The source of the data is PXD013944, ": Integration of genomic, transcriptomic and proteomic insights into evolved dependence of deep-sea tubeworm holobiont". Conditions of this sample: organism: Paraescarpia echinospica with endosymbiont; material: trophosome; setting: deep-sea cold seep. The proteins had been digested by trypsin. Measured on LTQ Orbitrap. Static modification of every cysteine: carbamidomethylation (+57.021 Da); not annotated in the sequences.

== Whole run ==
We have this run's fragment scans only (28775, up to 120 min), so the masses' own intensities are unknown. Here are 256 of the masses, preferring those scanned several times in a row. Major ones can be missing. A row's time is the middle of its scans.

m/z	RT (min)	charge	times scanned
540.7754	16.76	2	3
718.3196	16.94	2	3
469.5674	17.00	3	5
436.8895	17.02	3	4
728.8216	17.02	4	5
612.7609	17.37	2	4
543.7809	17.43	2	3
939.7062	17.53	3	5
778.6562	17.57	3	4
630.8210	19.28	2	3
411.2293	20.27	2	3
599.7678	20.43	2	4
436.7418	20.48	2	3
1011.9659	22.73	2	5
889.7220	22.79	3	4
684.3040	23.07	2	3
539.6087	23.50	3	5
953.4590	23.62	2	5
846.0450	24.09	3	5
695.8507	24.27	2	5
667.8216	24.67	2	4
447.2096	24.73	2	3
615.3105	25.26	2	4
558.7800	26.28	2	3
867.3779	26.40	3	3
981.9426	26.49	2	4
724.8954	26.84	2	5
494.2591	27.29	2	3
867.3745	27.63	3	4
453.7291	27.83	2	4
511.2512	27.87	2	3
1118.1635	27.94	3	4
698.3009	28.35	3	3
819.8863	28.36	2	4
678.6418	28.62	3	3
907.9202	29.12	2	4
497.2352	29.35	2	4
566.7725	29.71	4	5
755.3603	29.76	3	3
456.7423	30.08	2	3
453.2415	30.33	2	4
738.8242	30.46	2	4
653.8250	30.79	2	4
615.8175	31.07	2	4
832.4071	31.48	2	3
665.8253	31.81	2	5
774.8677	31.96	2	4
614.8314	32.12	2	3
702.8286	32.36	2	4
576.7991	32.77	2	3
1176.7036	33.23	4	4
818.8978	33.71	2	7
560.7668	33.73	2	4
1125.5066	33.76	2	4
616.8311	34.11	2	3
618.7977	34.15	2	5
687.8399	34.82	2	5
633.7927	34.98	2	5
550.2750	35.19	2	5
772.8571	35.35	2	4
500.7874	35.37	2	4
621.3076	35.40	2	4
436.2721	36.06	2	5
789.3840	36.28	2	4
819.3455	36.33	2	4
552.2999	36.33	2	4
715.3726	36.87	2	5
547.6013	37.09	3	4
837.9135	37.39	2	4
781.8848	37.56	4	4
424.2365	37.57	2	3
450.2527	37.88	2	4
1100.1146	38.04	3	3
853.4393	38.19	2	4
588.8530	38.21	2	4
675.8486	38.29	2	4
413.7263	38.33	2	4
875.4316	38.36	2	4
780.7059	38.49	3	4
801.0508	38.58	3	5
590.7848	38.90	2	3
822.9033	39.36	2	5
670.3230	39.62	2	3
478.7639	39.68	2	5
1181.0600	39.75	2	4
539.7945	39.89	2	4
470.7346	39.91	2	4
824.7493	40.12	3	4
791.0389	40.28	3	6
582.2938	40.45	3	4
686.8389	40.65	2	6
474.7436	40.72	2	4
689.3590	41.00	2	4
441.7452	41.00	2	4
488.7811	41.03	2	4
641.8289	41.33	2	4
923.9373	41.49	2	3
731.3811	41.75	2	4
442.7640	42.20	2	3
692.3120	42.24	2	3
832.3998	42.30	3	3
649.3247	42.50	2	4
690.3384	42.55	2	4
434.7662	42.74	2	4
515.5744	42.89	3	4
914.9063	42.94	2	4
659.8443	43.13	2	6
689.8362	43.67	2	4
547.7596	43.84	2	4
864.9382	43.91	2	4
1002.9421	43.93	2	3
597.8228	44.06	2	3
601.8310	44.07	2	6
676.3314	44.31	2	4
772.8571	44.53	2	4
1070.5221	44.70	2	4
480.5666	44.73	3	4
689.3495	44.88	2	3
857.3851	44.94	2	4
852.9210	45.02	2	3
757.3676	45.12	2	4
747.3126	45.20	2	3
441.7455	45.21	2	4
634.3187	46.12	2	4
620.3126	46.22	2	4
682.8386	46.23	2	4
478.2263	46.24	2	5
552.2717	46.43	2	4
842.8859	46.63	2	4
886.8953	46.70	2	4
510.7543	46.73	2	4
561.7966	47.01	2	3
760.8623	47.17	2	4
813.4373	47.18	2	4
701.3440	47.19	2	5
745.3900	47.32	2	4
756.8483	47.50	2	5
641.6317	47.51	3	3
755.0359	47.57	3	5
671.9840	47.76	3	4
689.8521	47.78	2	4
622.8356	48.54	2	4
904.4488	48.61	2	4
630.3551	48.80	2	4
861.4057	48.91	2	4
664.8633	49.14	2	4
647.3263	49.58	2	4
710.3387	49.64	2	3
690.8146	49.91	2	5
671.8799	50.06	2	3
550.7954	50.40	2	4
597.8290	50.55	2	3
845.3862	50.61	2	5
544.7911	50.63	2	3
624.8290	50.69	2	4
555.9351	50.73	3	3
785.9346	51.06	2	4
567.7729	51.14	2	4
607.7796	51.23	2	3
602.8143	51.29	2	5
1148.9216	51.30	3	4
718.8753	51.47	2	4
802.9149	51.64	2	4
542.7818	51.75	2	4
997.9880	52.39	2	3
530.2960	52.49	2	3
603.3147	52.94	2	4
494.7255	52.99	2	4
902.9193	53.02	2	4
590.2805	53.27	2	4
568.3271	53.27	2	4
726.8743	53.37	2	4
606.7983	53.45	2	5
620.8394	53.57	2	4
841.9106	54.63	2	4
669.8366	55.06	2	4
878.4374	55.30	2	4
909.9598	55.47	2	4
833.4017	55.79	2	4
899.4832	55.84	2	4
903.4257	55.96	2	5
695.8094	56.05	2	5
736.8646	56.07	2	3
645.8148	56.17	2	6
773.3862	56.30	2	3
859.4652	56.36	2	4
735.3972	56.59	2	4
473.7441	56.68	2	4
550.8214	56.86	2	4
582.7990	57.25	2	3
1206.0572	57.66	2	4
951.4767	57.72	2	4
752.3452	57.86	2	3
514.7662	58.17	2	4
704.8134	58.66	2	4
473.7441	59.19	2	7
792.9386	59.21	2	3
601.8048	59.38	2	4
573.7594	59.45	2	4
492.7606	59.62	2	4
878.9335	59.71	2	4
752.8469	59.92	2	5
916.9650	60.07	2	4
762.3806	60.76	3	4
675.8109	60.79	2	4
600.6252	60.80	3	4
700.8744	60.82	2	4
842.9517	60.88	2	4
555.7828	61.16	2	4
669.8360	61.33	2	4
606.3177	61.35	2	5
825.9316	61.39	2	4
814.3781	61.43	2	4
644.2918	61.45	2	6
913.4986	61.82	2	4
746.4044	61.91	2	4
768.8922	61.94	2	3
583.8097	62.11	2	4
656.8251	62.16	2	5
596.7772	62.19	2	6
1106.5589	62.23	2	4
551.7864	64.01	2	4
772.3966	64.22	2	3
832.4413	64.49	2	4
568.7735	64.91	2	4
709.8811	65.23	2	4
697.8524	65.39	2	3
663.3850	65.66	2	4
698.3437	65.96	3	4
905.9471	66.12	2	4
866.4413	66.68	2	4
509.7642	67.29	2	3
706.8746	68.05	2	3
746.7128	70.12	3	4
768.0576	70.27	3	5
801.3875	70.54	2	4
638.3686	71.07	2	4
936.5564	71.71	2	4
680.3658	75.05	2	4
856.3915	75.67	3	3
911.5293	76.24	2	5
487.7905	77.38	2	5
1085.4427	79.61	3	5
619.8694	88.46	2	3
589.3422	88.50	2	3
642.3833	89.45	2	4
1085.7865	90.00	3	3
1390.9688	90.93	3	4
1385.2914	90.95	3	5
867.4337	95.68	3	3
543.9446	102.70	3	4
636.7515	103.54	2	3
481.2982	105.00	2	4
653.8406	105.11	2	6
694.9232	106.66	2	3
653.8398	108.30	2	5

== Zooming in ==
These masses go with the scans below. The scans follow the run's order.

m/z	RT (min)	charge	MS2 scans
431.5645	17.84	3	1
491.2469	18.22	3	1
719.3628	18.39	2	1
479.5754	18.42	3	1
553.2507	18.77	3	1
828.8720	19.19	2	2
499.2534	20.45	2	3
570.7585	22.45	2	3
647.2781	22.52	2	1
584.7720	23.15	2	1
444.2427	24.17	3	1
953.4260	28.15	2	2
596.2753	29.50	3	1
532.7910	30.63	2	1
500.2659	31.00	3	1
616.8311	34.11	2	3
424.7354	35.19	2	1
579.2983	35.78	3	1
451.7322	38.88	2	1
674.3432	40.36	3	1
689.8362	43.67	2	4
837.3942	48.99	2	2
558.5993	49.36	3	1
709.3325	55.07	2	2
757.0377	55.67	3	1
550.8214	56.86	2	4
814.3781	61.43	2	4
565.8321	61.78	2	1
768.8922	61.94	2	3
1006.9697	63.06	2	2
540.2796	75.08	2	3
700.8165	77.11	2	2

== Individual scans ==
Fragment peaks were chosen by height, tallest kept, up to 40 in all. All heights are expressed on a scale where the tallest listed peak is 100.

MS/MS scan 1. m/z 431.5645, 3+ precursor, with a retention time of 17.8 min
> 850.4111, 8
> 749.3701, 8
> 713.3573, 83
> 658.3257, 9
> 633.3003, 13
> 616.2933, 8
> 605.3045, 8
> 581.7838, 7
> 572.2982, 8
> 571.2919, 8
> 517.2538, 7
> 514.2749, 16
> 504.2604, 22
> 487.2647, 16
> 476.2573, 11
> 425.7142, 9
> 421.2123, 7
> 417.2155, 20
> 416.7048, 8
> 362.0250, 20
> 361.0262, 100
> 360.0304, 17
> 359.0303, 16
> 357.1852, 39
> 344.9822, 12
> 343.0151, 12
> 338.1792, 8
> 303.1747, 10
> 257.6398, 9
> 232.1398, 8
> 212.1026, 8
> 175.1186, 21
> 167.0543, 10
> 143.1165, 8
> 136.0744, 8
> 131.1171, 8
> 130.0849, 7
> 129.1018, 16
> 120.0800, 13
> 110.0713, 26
Labelled peaks: 110.07 = imm(H); 175.12 = y1; 338.18 = internal TVH; 357.19 = y6²⁺; 416.70 = y7-H2O²⁺; 425.71 = y7²⁺; 487.26 = y4; 517.25 = y9-NH3²⁺; 616.29 = y5; 713.36 = y6; 850.41 = y7
Interpretation: LQTVHPETNPR isolated at M+1, probability 99%

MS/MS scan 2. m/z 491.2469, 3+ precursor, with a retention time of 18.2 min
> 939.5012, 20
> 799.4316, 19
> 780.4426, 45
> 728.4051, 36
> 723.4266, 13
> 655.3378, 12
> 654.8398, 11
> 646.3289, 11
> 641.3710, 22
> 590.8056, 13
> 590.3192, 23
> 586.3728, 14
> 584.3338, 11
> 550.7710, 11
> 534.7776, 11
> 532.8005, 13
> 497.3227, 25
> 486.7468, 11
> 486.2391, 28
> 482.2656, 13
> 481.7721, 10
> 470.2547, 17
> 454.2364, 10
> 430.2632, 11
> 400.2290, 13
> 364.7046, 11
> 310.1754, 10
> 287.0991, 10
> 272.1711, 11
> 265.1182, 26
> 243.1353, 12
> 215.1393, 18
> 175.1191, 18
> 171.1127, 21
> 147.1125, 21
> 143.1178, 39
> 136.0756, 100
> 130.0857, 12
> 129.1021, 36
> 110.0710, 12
Labelled peaks: 110.07 = imm(H); 129.10 = y1-H2O; 130.09 = y1-NH3; 136.08 = imm(Y); 143.12 = internal IG-CO; 147.11 = y1; 171.11 = internal IG; 265.12 = a2; 287.10 = internal DGN; 430.26 = y4; 532.80 = y10²⁺; 586.37 = y5; 590.32 = y11²⁺; 646.33 = y12-NH3²⁺; 654.84 = y12²⁺; 655.34 = y12²⁺ isotope; 723.43 = y6; 780.44 = y7
Interpretation: YEDGNIGHRPSVK, probability 99%

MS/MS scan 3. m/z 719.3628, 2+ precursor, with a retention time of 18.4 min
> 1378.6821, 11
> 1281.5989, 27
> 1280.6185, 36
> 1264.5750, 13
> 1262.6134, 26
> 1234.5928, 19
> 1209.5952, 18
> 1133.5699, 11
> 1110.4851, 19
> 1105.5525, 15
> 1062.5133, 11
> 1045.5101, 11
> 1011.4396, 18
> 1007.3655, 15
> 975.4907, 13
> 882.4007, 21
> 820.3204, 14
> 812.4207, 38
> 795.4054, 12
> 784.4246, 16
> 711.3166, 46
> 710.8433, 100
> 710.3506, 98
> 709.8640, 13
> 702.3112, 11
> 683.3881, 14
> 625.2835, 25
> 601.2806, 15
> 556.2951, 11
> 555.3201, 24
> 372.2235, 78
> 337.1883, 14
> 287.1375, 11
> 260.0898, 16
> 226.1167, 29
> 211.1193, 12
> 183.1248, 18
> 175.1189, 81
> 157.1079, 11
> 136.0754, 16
Labelled peaks: 136.08 = imm(Y); 157.11 = y1-H2O; 175.12 = y1; 211.12 = b2-NH3; 287.14 = y2-NH3; 555.32 = b5; 625.28 = y5; 683.39 = b6; 709.86 = parent-H2O²⁺; 710.35 = parent-NH3²⁺; 795.41 = b7-NH3; 812.42 = b7; 882.40 = y7; 975.49 = b8; 1011.44 = y8; 1045.51 = b9-NH3; 1062.51 = b9; 1110.49 = y9; 1133.57 = b10; 1209.60 = y10; 1262.61 = b11; 1280.62 = y11
Interpretation: RAVVEQEYSAER isolated at M+1, probability 99%

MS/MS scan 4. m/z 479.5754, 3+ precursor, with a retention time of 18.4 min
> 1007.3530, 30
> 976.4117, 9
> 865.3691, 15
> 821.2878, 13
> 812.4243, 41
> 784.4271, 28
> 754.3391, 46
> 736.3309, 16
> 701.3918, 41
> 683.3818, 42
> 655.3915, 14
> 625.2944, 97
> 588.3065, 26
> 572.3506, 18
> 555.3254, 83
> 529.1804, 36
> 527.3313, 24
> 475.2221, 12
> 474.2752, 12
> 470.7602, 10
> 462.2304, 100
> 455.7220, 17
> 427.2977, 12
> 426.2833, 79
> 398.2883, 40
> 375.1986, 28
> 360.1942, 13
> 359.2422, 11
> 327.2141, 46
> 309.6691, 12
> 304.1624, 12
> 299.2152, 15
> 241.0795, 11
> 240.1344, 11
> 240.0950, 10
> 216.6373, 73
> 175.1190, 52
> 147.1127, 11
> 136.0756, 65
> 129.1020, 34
Labelled peaks: 136.08 = imm(Y); 175.12 = y1; 304.16 = y2; 327.21 = b3; 375.20 = y3; 398.29 = a4; 426.28 = b4; 462.23 = y4; 527.33 = a5; 555.33 = b5; 625.29 = y5; 655.39 = a6; 683.38 = b6; 736.33 = y6-H2O; 754.34 = y6; 784.43 = a7; 812.42 = b7; 865.37 = y7-NH3
Interpretation: RAVVEQEYSAER, probability 99%

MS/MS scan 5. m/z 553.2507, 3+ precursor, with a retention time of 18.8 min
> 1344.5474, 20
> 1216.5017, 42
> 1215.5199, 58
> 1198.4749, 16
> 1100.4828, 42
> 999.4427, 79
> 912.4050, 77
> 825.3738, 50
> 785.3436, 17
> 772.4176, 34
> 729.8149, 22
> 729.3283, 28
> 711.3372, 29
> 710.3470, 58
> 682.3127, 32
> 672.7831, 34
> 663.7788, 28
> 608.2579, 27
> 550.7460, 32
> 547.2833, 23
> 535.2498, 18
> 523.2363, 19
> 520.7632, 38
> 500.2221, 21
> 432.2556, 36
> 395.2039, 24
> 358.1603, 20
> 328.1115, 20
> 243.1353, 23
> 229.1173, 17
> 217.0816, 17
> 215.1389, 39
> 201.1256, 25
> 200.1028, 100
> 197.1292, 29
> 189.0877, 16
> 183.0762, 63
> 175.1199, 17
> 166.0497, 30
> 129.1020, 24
Labelled peaks: 129.10 = y1-H2O; 183.08 = b2-NH3; 189.09 = internal TS; 200.10 = b2; 215.14 = internal IE-CO; 217.08 = internal DT; 243.14 = internal IE; 358.16 = internal IED; 432.26 = y3; 500.22 = y8²⁺; 547.28 = y4; 550.75 = y9²⁺; 608.26 = y10²⁺; 663.78 = y11-H2O²⁺; 672.78 = y11²⁺; 710.35 = y5; 729.33 = y12²⁺; 825.37 = y6; 912.41 = y7; 999.44 = y8; 1100.48 = y9; 1198.47 = y10-NH3; 1215.52 = y10; 1344.55 = y11
Interpretation: AQIEDTSSDYDREK isolated at M+1, probability 99%

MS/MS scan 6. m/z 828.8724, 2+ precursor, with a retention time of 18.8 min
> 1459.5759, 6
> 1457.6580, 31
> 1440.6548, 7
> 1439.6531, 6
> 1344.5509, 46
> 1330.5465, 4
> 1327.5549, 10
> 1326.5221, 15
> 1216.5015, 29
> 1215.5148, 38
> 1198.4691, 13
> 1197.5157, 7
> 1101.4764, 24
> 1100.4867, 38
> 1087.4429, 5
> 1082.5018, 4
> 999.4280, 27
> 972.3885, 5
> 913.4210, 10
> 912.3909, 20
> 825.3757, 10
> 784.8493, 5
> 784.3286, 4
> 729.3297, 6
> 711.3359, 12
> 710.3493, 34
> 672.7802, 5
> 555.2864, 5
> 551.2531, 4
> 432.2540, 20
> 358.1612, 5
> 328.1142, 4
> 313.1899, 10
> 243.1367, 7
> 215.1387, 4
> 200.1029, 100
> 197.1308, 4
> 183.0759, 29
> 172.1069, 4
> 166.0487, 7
Labelled peaks: 172.11 = a2; 183.08 = b2-NH3; 200.10 = b2; 313.19 = b3; 358.16 = internal IED; 432.25 = y3; 672.78 = y11²⁺; 710.35 = y5; 729.33 = y12²⁺; 784.85 = y13-NH3²⁺; 825.38 = y6; 912.39 = y7; 999.43 = y8; 1100.49 = y9; 1197.52 = y10-H2O; 1198.47 = y10-NH3; 1215.51 = y10; 1326.52 = y11-H2O; 1327.55 = y11-NH3; 1344.55 = y11; 1439.65 = y12-H2O; 1440.65 = y12-H2O isotope; 1457.66 = y12
Interpretation: AQIEDTSSDYDREK, probability 99%

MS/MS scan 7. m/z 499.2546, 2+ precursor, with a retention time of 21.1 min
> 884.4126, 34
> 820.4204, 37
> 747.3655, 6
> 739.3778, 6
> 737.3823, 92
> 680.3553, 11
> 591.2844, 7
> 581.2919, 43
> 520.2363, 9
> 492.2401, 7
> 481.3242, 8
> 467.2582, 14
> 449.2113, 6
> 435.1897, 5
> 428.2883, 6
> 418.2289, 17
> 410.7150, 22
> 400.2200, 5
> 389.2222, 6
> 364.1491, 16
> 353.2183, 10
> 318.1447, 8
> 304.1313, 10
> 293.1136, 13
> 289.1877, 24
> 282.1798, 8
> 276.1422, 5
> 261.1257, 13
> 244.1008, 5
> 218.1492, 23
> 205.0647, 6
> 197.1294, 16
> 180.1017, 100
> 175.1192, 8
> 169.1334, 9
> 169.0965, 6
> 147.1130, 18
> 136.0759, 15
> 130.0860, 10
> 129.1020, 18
Labelled peaks: 129.10 = y1-H2O; 130.09 = y1-NH3; 136.08 = imm(Y); 147.11 = y1; 197.13 = b2-CH4SO; 205.06 = internal M(+15.99)G; 218.15 = y2; 261.13 = b2; 289.19 = y3; 293.11 = internal YE; 304.13 = internal M(+15.99)GV; 318.14 = b3; 353.22 = b4-CH4SO; 364.15 = internal YEA; 400.22 = y4-H2O; 418.23 = y4; 435.19 = internal YEAA; 467.26 = parent-CH4SO²⁺; 581.29 = y5; 680.36 = y6; 737.38 = y7; 820.42 = y8-CH4SO; 884.41 = y8
Interpretation: IM(+15.99)GVYEAAK, probability 99%

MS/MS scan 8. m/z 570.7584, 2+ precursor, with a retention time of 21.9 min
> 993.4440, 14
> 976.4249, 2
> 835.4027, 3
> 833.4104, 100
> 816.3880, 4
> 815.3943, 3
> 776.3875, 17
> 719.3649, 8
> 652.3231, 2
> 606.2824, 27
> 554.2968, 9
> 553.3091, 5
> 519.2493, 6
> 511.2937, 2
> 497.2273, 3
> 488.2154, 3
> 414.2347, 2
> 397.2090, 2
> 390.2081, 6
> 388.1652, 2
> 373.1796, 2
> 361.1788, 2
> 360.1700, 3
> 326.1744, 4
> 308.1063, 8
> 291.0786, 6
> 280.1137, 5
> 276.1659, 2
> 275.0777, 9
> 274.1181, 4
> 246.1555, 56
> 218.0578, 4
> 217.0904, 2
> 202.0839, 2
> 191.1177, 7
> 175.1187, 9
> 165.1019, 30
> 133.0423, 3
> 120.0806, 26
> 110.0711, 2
Labelled peaks: 120.08 = imm(F); 133.04 = imm(C(cam)); 175.12 = y1; 218.06 = internal CG; 275.08 = internal CGG; 276.17 = y2; 280.11 = a2; 308.11 = b2; 373.18 = y3-NH3; 388.17 = internal CGGL; 390.21 = y3; 488.22 = y9-H2O²⁺; 497.23 = y9²⁺; 519.25 = y4; 606.28 = y5; 719.36 = y6; 776.39 = y7; 815.39 = y8-H2O; 816.39 = y8-NH3; 833.41 = y8; 993.44 = y9
Interpretation: FCGGLSENTR, probability 99%

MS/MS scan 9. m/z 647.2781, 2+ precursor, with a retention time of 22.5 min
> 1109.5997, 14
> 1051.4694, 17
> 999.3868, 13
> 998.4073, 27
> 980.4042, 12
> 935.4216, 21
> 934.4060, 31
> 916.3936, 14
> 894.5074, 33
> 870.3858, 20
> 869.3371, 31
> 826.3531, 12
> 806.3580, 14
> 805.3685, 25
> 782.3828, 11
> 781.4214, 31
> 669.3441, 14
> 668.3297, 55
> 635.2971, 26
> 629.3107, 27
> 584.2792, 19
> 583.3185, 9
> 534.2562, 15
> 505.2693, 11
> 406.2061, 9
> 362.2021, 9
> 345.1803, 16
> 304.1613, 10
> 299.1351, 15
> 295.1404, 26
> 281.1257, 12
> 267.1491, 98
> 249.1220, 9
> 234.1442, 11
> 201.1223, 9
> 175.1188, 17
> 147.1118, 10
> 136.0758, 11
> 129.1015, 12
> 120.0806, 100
Labelled peaks: 120.08 = imm(F); 129.10 = y1-H2O; 147.11 = y1; 234.14 = y2; 267.15 = a2; 295.14 = b2; 362.20 = y3; 635.30 = y6; 805.37 = y8-CH4SO; 934.41 = y9-CH4SO; 980.40 = y9-H2O; 998.41 = y9
Interpretation: FFESM(+15.99)TGDQSK isolated at M+1, probability 99%

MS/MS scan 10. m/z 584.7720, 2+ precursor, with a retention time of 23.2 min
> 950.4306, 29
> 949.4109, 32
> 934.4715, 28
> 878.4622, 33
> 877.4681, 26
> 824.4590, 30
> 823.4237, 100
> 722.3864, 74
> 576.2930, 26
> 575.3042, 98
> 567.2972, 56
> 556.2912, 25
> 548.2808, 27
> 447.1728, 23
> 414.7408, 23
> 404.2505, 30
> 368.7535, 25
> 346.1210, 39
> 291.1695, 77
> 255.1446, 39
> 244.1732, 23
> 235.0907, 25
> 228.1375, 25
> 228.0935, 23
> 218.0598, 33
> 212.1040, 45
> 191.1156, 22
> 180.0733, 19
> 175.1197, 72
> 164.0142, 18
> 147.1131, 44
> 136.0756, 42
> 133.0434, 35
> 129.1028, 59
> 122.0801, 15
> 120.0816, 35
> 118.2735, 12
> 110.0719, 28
Labelled peaks: 120.08 = imm(F); 129.10 = y1-H2O; 133.04 = a1; 147.11 = y1; 218.06 = b2; 291.17 = y3; 346.12 = b3; 404.25 = y4; 447.17 = b4; 575.30 = y6; 722.39 = y7; 823.42 = y8; 934.47 = y9-NH3
Interpretation: CGQTFGNISGK, probability 99%

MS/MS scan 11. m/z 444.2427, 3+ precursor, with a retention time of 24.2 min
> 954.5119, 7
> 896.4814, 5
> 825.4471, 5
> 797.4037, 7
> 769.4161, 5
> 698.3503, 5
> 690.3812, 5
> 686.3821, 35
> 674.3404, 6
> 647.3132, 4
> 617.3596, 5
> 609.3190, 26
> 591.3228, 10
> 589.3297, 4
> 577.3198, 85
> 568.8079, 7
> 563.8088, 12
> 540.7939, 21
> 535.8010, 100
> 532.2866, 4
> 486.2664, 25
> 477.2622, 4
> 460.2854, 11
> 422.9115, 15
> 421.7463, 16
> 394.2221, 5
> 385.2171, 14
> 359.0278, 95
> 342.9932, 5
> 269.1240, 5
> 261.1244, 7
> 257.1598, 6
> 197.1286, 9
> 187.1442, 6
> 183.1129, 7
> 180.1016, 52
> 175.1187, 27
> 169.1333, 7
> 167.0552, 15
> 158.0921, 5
Labelled peaks: 158.09 = y1-NH3; 175.12 = y1; 197.13 = b2-CH4SO; 257.16 = y2-NH3; 261.12 = b2; 385.22 = internal VER; 421.75 = y7²⁺; 422.91 = parent-CH4SO³⁺; 460.29 = y4; 477.26 = y8-H2O²⁺; 486.27 = y8²⁺; 535.80 = y9²⁺; 577.32 = y10-CH4SO²⁺; 589.33 = y5; 609.32 = y10²⁺; 686.38 = y6
Interpretation: LM(+15.99)VERPESVVR, probability 99%

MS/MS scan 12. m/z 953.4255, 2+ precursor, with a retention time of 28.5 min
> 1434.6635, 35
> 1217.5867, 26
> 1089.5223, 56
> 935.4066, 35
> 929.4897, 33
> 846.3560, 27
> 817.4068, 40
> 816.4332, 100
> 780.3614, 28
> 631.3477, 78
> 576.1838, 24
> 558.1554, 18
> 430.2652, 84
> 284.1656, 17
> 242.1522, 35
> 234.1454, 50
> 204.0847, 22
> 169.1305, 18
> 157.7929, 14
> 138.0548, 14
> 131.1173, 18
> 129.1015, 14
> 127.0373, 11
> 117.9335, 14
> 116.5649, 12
Labelled peaks: 129.10 = y1-H2O; 234.15 = y2; 242.15 = b2; 430.27 = y4; 631.35 = y7; 816.43 = y9; 929.49 = y10; 1089.52 = y11; 1217.59 = y13; 1434.66 = y15
Interpretation: IQDN(+0.98)GCGACIGQGGSPVSK, probability 90%

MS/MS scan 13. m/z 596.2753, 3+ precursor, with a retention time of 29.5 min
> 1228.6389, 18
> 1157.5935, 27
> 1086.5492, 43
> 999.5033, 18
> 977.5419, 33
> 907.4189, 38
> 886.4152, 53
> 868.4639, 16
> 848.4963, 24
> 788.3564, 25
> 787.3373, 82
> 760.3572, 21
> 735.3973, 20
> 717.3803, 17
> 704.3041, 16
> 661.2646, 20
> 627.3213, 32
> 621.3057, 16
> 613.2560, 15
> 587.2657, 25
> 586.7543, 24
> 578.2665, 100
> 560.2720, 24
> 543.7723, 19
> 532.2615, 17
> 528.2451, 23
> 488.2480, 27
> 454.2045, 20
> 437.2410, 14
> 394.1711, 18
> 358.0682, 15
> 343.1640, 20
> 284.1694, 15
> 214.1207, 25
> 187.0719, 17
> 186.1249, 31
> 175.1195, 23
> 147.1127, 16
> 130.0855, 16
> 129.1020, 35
Labelled peaks: 129.10 = y1-H2O; 130.09 = y1-NH3; 147.11 = y1; 284.17 = y2; 394.17 = y6²⁺; 528.25 = y4; 543.77 = y9²⁺; 627.32 = y5; 787.34 = b9; 886.42 = y7; 999.50 = y8; 1086.55 = y9; 1157.59 = y10
Interpretation: AGNEGEAASLVCVDEHK isolated at M+1, probability 99%

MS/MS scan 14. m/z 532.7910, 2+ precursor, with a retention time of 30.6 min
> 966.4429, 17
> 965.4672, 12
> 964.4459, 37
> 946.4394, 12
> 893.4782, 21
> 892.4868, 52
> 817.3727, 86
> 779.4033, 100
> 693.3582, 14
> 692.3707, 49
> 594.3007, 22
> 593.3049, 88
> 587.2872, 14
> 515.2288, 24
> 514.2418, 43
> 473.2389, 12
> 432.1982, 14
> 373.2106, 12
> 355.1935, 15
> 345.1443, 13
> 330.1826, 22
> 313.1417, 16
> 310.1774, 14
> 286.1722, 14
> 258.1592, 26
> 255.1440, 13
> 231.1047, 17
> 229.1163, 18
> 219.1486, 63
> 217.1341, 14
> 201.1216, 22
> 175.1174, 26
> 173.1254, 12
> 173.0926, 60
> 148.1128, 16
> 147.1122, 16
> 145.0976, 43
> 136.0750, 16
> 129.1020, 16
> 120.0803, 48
Labelled peaks: 136.08 = imm(Y); 145.10 = a2; 173.09 = b2; 175.12 = y1; 201.12 = internal LS; 255.14 = y2-NH3; 286.17 = b3; 355.19 = b4-H2O; 373.21 = b4; 593.30 = y5; 692.37 = b7; 779.40 = y7; 892.49 = y8
Interpretation: TALSVGYTPR, probability 99%

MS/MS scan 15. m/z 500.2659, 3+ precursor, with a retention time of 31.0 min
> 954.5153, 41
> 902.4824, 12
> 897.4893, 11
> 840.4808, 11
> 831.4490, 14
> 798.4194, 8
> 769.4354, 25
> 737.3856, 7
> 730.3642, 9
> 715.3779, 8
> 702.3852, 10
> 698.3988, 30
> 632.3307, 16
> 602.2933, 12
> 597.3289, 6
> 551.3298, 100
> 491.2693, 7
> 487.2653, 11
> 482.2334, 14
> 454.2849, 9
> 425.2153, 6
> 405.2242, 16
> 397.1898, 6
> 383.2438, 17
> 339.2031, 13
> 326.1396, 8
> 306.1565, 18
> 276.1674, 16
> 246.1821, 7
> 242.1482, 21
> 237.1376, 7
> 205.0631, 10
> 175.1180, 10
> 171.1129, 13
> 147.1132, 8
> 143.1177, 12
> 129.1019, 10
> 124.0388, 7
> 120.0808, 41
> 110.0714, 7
Labelled peaks: 110.07 = imm(H); 120.08 = imm(F); 129.10 = y1-H2O; 143.12 = internal GI-CO; 147.11 = y1; 171.11 = internal GI; 205.06 = internal GM(+15.99); 242.15 = b3; 246.18 = y2; 276.17 = y5²⁺; 306.16 = internal PAH; 383.24 = y3; 405.22 = internal PAHV; 454.28 = y4; 551.33 = y5; 602.29 = b7; 698.40 = y6; 730.36 = b9; 769.44 = y7; 840.48 = y8; 897.49 = y9; 954.52 = y10
Interpretation: AGIVGM(+15.99)GGAAFPAHVK, probability 99%

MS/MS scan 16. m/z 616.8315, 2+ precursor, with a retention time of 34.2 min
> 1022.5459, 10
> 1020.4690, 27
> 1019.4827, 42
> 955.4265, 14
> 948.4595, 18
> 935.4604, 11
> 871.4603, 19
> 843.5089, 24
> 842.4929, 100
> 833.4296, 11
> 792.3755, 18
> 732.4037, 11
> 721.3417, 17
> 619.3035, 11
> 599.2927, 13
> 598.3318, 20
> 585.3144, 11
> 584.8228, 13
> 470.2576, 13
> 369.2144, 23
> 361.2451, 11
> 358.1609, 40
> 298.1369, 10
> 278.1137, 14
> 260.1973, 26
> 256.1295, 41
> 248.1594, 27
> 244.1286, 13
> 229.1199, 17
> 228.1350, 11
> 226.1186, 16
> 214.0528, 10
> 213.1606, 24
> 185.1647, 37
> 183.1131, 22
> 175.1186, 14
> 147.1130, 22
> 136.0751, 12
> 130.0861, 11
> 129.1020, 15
Labelled peaks: 129.10 = y1-H2O; 130.09 = y1-NH3; 147.11 = y1; 185.16 = a2; 213.16 = b2; 619.30 = y6; 833.43 = y8; 948.46 = y9; 1019.48 = y10
Interpretation: VLADTLDQATGK isolated at M+1, probability 90%

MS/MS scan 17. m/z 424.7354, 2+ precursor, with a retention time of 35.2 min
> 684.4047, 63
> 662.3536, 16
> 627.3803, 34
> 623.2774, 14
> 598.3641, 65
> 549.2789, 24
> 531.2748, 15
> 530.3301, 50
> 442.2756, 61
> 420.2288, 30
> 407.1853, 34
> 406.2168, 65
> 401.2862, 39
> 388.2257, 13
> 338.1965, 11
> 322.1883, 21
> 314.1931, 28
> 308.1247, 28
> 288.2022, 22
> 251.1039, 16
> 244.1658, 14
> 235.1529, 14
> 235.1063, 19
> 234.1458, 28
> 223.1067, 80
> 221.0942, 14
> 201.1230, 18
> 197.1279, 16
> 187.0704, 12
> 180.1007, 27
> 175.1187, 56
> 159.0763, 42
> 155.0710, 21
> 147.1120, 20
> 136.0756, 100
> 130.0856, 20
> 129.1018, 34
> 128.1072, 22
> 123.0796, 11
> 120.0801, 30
Labelled peaks: 136.08 = imm(Y); 175.12 = y1; 221.09 = b2; 288.20 = y2; 314.19 = y5²⁺; 401.29 = y3; 530.33 = y4; 627.38 = y5; 684.40 = y6
Interpretation: YGPELLR isolated at M+1, probability 90%

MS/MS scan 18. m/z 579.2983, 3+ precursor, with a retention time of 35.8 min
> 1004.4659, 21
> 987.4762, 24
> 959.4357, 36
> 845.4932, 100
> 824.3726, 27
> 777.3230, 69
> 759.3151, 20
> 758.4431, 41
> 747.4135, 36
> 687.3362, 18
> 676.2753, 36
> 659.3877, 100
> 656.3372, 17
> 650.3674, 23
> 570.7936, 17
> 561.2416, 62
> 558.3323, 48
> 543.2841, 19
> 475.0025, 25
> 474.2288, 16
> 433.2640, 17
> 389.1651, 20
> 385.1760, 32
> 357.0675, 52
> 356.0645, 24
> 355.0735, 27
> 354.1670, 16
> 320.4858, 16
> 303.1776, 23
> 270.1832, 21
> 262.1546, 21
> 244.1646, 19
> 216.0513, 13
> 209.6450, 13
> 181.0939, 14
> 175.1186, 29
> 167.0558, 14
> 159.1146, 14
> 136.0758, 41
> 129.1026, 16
Labelled peaks: 175.12 = y1; 389.17 = b7²⁺; 558.33 = y5; 561.24 = b5; 659.39 = y6; 676.28 = b6; 758.44 = y7; 759.32 = b7-H2O; 777.32 = b7; 845.49 = y8; 959.44 = b9-H2O
Interpretation: M(+15.99)RAGEDTISVTGNVLR isolated at M+1, probability 99%

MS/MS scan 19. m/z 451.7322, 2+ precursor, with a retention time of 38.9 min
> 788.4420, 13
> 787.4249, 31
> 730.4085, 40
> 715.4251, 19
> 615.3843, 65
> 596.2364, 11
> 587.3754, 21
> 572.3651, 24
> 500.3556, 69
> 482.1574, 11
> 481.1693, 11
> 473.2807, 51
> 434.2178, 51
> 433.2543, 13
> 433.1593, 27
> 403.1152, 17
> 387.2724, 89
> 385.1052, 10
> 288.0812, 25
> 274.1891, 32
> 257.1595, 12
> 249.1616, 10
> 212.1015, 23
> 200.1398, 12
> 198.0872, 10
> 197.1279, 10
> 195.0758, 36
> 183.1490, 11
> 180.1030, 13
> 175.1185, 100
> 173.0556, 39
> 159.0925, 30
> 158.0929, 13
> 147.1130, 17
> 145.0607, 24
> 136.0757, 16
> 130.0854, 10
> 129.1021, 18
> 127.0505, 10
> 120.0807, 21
Labelled peaks: 145.06 = a2; 158.09 = y1-NH3; 173.06 = b2; 175.12 = y1; 257.16 = y2-NH3; 274.19 = y2; 288.08 = b3; 385.11 = b4-H2O; 387.27 = y3; 403.12 = b4; 500.36 = y4; 615.38 = y5; 730.41 = y6; 787.42 = y7
Interpretation: N(+0.98)GDDILVR, probability 99%

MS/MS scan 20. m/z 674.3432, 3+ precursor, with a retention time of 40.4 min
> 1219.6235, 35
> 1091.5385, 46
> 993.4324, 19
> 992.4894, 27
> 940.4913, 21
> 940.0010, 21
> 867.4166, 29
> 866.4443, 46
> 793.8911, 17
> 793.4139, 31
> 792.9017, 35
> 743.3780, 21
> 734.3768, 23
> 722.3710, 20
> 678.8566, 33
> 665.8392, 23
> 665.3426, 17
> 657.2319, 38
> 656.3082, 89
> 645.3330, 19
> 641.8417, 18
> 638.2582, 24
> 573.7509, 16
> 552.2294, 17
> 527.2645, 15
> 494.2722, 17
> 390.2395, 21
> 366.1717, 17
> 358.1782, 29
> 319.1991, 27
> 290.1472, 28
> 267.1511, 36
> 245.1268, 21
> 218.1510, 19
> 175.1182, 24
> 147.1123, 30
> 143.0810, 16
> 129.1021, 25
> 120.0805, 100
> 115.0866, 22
Labelled peaks: 115.09 = a2; 120.08 = imm(F); 129.10 = y1-H2O; 143.08 = b2; 147.11 = y1; 218.15 = y2; 290.15 = b3; 319.20 = y3; 390.24 = y4; 494.27 = internal VEHK; 645.33 = y6-H2O; 665.34 = b6; 678.86 = y12²⁺; 734.38 = y7; 743.38 = y13²⁺; 792.90 = y14²⁺; 866.44 = y15²⁺; 992.49 = y9; 1091.54 = y10; 1219.62 = y11
Interpretation: AAFFVEHKVEEACIATAK, probability 99%

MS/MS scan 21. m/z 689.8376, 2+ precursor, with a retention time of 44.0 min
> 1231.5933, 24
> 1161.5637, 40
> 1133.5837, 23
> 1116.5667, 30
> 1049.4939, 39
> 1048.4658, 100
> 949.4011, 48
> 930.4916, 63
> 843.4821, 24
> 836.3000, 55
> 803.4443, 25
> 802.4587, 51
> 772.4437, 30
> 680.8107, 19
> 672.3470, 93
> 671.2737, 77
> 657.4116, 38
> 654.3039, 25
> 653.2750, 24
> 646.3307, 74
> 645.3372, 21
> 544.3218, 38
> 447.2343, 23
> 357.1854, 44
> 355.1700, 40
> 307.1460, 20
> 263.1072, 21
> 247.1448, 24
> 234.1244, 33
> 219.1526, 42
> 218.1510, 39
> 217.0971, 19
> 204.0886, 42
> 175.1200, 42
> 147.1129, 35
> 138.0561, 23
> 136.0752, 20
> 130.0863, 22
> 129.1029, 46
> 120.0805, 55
Labelled peaks: 120.08 = imm(F); 175.12 = y1; 263.11 = b2; 544.32 = y5; 657.41 = y6; 772.44 = y7; 843.48 = y8; 930.49 = y9; 1116.57 = y11; 1231.59 = y12
Interpretation: FDGESADLGAIQR, probability 90%

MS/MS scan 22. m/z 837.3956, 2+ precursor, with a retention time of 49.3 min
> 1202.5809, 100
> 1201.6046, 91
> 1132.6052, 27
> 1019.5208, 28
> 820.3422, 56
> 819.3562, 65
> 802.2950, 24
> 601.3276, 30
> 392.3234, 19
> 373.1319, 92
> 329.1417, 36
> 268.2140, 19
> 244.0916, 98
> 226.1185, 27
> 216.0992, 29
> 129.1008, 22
Labelled peaks: 129.10 = y1-H2O; 216.10 = a2; 244.09 = b2; 373.13 = b3; 1201.60 = y11
Interpretation: NEEVPSSDDVLGHFK isolated at M+1, probability 60%; or other, probability 40%

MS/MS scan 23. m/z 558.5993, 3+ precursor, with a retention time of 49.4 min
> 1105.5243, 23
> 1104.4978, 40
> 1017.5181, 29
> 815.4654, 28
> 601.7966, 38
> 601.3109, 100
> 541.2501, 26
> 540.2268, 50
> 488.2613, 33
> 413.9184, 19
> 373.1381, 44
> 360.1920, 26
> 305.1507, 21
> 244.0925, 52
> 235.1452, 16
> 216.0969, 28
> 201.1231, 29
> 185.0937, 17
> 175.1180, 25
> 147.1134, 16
Labelled peaks: 147.11 = y1; 216.10 = a2; 244.09 = b2; 373.14 = b3; 488.26 = y4; 1017.52 = y9
Interpretation: NEEVPSSDDVLGHFK isolated at M+1, probability 90%

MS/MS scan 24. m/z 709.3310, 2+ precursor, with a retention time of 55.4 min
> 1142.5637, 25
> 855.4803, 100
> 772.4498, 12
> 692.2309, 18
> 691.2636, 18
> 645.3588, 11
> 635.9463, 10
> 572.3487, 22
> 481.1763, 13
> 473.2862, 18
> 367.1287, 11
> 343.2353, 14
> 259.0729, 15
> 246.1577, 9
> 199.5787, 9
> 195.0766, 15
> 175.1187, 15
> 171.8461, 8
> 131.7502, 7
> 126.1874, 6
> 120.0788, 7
Labelled peaks: 175.12 = y1; 246.16 = y2; 259.07 = b2-NH3; 473.29 = y4; 572.35 = y5; 855.48 = y7; 1142.56 = y10
Interpretation: QM(+15.99)GDDPWVNLAR, probability 99%

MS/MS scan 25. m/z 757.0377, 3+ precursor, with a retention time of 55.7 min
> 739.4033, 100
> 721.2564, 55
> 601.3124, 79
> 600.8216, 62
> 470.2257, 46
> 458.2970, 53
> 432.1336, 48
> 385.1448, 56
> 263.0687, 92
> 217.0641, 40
Labelled peaks: 263.07 = b2; 458.30 = y4
Interpretation: M(+15.99)DSTANEVEDVKIQSFPTIK isolated at M+1, probability 25%; or M(+15.99)DSTAN(+0.98)EVEDVKIQSFPTIK, probability 20%; or M(+15.99)DSTANEVEDVKIQ(+0.98)SFPTIK, probability 5%; or other, probability 50%
A deamidated peptide is hard to tell from a heavier isotope of the unmodified one.

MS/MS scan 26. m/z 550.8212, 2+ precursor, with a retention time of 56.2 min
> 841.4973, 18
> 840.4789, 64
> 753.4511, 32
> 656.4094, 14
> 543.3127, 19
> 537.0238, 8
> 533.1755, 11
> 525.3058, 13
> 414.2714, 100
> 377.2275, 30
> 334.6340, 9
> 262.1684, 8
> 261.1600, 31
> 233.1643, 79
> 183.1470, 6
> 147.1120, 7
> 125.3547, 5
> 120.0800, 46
Labelled peaks: 120.08 = imm(F); 147.11 = y1; 233.16 = a2; 261.16 = b2; 377.23 = y7²⁺; 414.27 = y4; 525.31 = y5-H2O; 543.31 = y5; 753.45 = y7; 840.48 = y8
Interpretation: FLSPLEPGLK, probability 99%

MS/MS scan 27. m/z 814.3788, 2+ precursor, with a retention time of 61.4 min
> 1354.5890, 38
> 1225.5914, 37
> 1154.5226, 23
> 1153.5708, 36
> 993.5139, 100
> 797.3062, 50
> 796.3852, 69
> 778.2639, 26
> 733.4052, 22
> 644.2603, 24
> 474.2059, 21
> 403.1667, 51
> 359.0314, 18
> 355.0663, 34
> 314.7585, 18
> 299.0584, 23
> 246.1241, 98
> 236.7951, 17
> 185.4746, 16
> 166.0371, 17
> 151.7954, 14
Labelled peaks: 246.12 = a2; 403.17 = b3; 474.21 = b4; 733.41 = y6; 993.51 = y8; 1153.57 = y9; 1154.52 = b9
Interpretation: CLEACPYFLNPSR isolated at M+1, probability 85%; or other, probability 15%

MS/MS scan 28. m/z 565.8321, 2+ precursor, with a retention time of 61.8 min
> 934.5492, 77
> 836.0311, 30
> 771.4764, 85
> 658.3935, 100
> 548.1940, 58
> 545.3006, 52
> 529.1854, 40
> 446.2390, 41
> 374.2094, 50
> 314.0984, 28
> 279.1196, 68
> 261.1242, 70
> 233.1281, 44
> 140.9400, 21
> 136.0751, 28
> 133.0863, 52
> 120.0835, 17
Labelled peaks: 136.08 = imm(Y); 233.13 = internal PY-CO; 261.12 = internal PY; 374.21 = internal PYL; 446.24 = y4; 545.30 = y5; 658.39 = y6; 771.48 = y7; 934.55 = y8
Interpretation: VPYLLVVGDR, probability 99%

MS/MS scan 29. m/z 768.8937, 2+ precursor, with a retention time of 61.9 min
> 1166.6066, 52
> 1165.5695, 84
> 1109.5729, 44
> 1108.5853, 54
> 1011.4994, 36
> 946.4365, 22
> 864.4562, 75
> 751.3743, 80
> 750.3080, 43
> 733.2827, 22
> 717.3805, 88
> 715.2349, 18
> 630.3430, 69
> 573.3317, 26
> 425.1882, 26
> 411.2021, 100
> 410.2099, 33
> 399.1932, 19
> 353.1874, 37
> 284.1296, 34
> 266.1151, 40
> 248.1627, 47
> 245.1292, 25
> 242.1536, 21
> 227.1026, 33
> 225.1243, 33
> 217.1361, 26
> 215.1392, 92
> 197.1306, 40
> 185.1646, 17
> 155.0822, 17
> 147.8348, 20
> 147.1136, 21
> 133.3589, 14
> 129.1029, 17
Labelled peaks: 129.10 = y1-H2O; 147.11 = y1; 155.08 = internal GP; 215.14 = a2; 217.14 = internal PF-CO; 225.12 = b2-H2O; 227.10 = internal PE; 242.15 = internal LQ; 245.13 = internal PF; 248.16 = y2; 353.19 = b3-H2O; 410.21 = b4-H2O; 573.33 = y5; 630.34 = y6; 717.38 = y7; 864.46 = y8; 946.44 = b9-NH3; 1011.50 = y9; 1108.59 = y10; 1165.57 = y11
Interpretation: ELQGPFFSGPEVTK isolated at M+1, probability 99%

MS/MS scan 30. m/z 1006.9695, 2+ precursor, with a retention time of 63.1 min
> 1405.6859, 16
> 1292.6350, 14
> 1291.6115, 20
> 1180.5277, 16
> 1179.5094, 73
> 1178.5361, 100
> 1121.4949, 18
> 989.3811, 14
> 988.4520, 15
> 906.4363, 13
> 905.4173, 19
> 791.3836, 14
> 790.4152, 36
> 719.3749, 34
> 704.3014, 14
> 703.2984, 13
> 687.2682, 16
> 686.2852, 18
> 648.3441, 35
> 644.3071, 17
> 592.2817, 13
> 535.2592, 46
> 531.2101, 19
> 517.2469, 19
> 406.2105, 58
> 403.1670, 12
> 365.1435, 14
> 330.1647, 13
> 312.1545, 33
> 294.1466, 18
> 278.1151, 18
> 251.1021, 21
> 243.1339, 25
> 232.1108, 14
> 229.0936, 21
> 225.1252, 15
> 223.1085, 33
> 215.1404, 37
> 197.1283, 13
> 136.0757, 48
Labelled peaks: 136.08 = imm(Y); 215.14 = a2; 223.11 = internal SY-CO; 225.13 = b2-H2O; 229.09 = internal NN; 243.13 = b2; 251.10 = internal SY; 278.12 = internal YN; 312.15 = b3-H2O; 330.16 = b3; 365.14 = internal SYN; 403.17 = internal LEC; 406.21 = y3; 517.25 = y4-H2O; 535.26 = y4; 648.34 = y5; 703.30 = b6-H2O; 704.30 = b6-NH3; 719.37 = y6; 790.42 = y7; 988.45 = b9-H2O; 1121.49 = y10; 1178.54 = y11; 1291.61 = y12; 1405.69 = y13
Interpretation: ELSYNNIGDTDAALECVK isolated at M+1, probability 99%

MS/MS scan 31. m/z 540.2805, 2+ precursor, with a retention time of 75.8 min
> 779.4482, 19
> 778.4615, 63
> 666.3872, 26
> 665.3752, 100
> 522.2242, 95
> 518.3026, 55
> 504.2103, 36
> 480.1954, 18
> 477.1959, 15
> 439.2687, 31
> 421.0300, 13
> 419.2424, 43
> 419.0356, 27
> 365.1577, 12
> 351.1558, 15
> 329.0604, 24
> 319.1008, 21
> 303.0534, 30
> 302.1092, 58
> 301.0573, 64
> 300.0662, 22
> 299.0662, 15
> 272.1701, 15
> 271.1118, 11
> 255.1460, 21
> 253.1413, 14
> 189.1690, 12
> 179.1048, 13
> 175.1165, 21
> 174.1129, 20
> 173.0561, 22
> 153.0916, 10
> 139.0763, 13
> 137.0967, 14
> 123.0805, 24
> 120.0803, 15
Labelled peaks: 120.08 = imm(F); 173.06 = b2; 175.12 = y1; 255.15 = y2-NH3; 272.17 = y2; 419.24 = y3; 518.30 = y4; 665.38 = y5; 778.46 = y6
Interpretation: DGELFVFPR, probability 99%

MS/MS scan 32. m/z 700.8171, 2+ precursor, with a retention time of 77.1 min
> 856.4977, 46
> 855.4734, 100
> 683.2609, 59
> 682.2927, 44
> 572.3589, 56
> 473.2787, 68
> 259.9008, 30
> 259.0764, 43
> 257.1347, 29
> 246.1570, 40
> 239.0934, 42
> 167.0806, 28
Against scan 24, this peptide measures about 17.03 Da lighter. The peaks in common include that scan's y2, y4, y5 and y7.
Labelled peaks: 246.16 = y2; 259.08 = b2; 473.28 = y4; 572.36 = y5; 855.47 = y7
Interpretation: (-17.03)-QM(+15.99)GDDPWVNLAR, probability 90%

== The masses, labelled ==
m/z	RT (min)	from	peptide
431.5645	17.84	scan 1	LQTVHPETNPR isolated at M+1
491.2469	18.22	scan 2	YEDGNIGHRPSVK
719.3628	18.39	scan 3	RAVVEQEYSAER isolated at M+1
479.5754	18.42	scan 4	RAVVEQEYSAER
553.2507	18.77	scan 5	AQIEDTSSDYDREK isolated at M+1
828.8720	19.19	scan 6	AQIEDTSSDYDREK
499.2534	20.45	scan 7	IM(+15.99)GVYEAAK
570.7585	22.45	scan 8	FCGGLSENTR
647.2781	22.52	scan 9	FFESM(+15.99)TGDQSK isolated at M+1
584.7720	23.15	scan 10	CGQTFGNISGK
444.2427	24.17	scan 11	LM(+15.99)VERPESVVR
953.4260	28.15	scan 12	IQDN(+0.98)GCGACIGQGGSPVSK
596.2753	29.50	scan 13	AGNEGEAASLVCVDEHK isolated at M+1
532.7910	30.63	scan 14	TALSVGYTPR
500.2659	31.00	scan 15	AGIVGM(+15.99)GGAAFPAHVK
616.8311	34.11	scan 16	VLADTLDQATGK isolated at M+1
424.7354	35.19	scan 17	YGPELLR isolated at M+1
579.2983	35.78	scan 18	M(+15.99)RAGEDTISVTGNVLR isolated at M+1
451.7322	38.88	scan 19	N(+0.98)GDDILVR
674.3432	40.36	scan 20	AAFFVEHKVEEACIATAK
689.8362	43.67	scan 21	FDGESADLGAIQR
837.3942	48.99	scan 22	NEEVPSSDDVLGHFK isolated at M+1 (uncertain)
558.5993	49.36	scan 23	NEEVPSSDDVLGHFK isolated at M+1
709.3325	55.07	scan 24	QM(+15.99)GDDPWVNLAR
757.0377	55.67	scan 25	M(+15.99)DSTANEVEDVKIQSFPTIK isolated at M+1 (only a guess)
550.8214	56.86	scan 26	FLSPLEPGLK
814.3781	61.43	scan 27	CLEACPYFLNPSR isolated at M+1
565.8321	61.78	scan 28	VPYLLVVGDR
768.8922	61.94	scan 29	ELQGPFFSGPEVTK isolated at M+1
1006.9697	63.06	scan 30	ELSYNNIGDTDAALECVK isolated at M+1
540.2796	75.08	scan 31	DGELFVFPR
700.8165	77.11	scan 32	(-17.03)-QM(+15.99)GDDPWVNLAR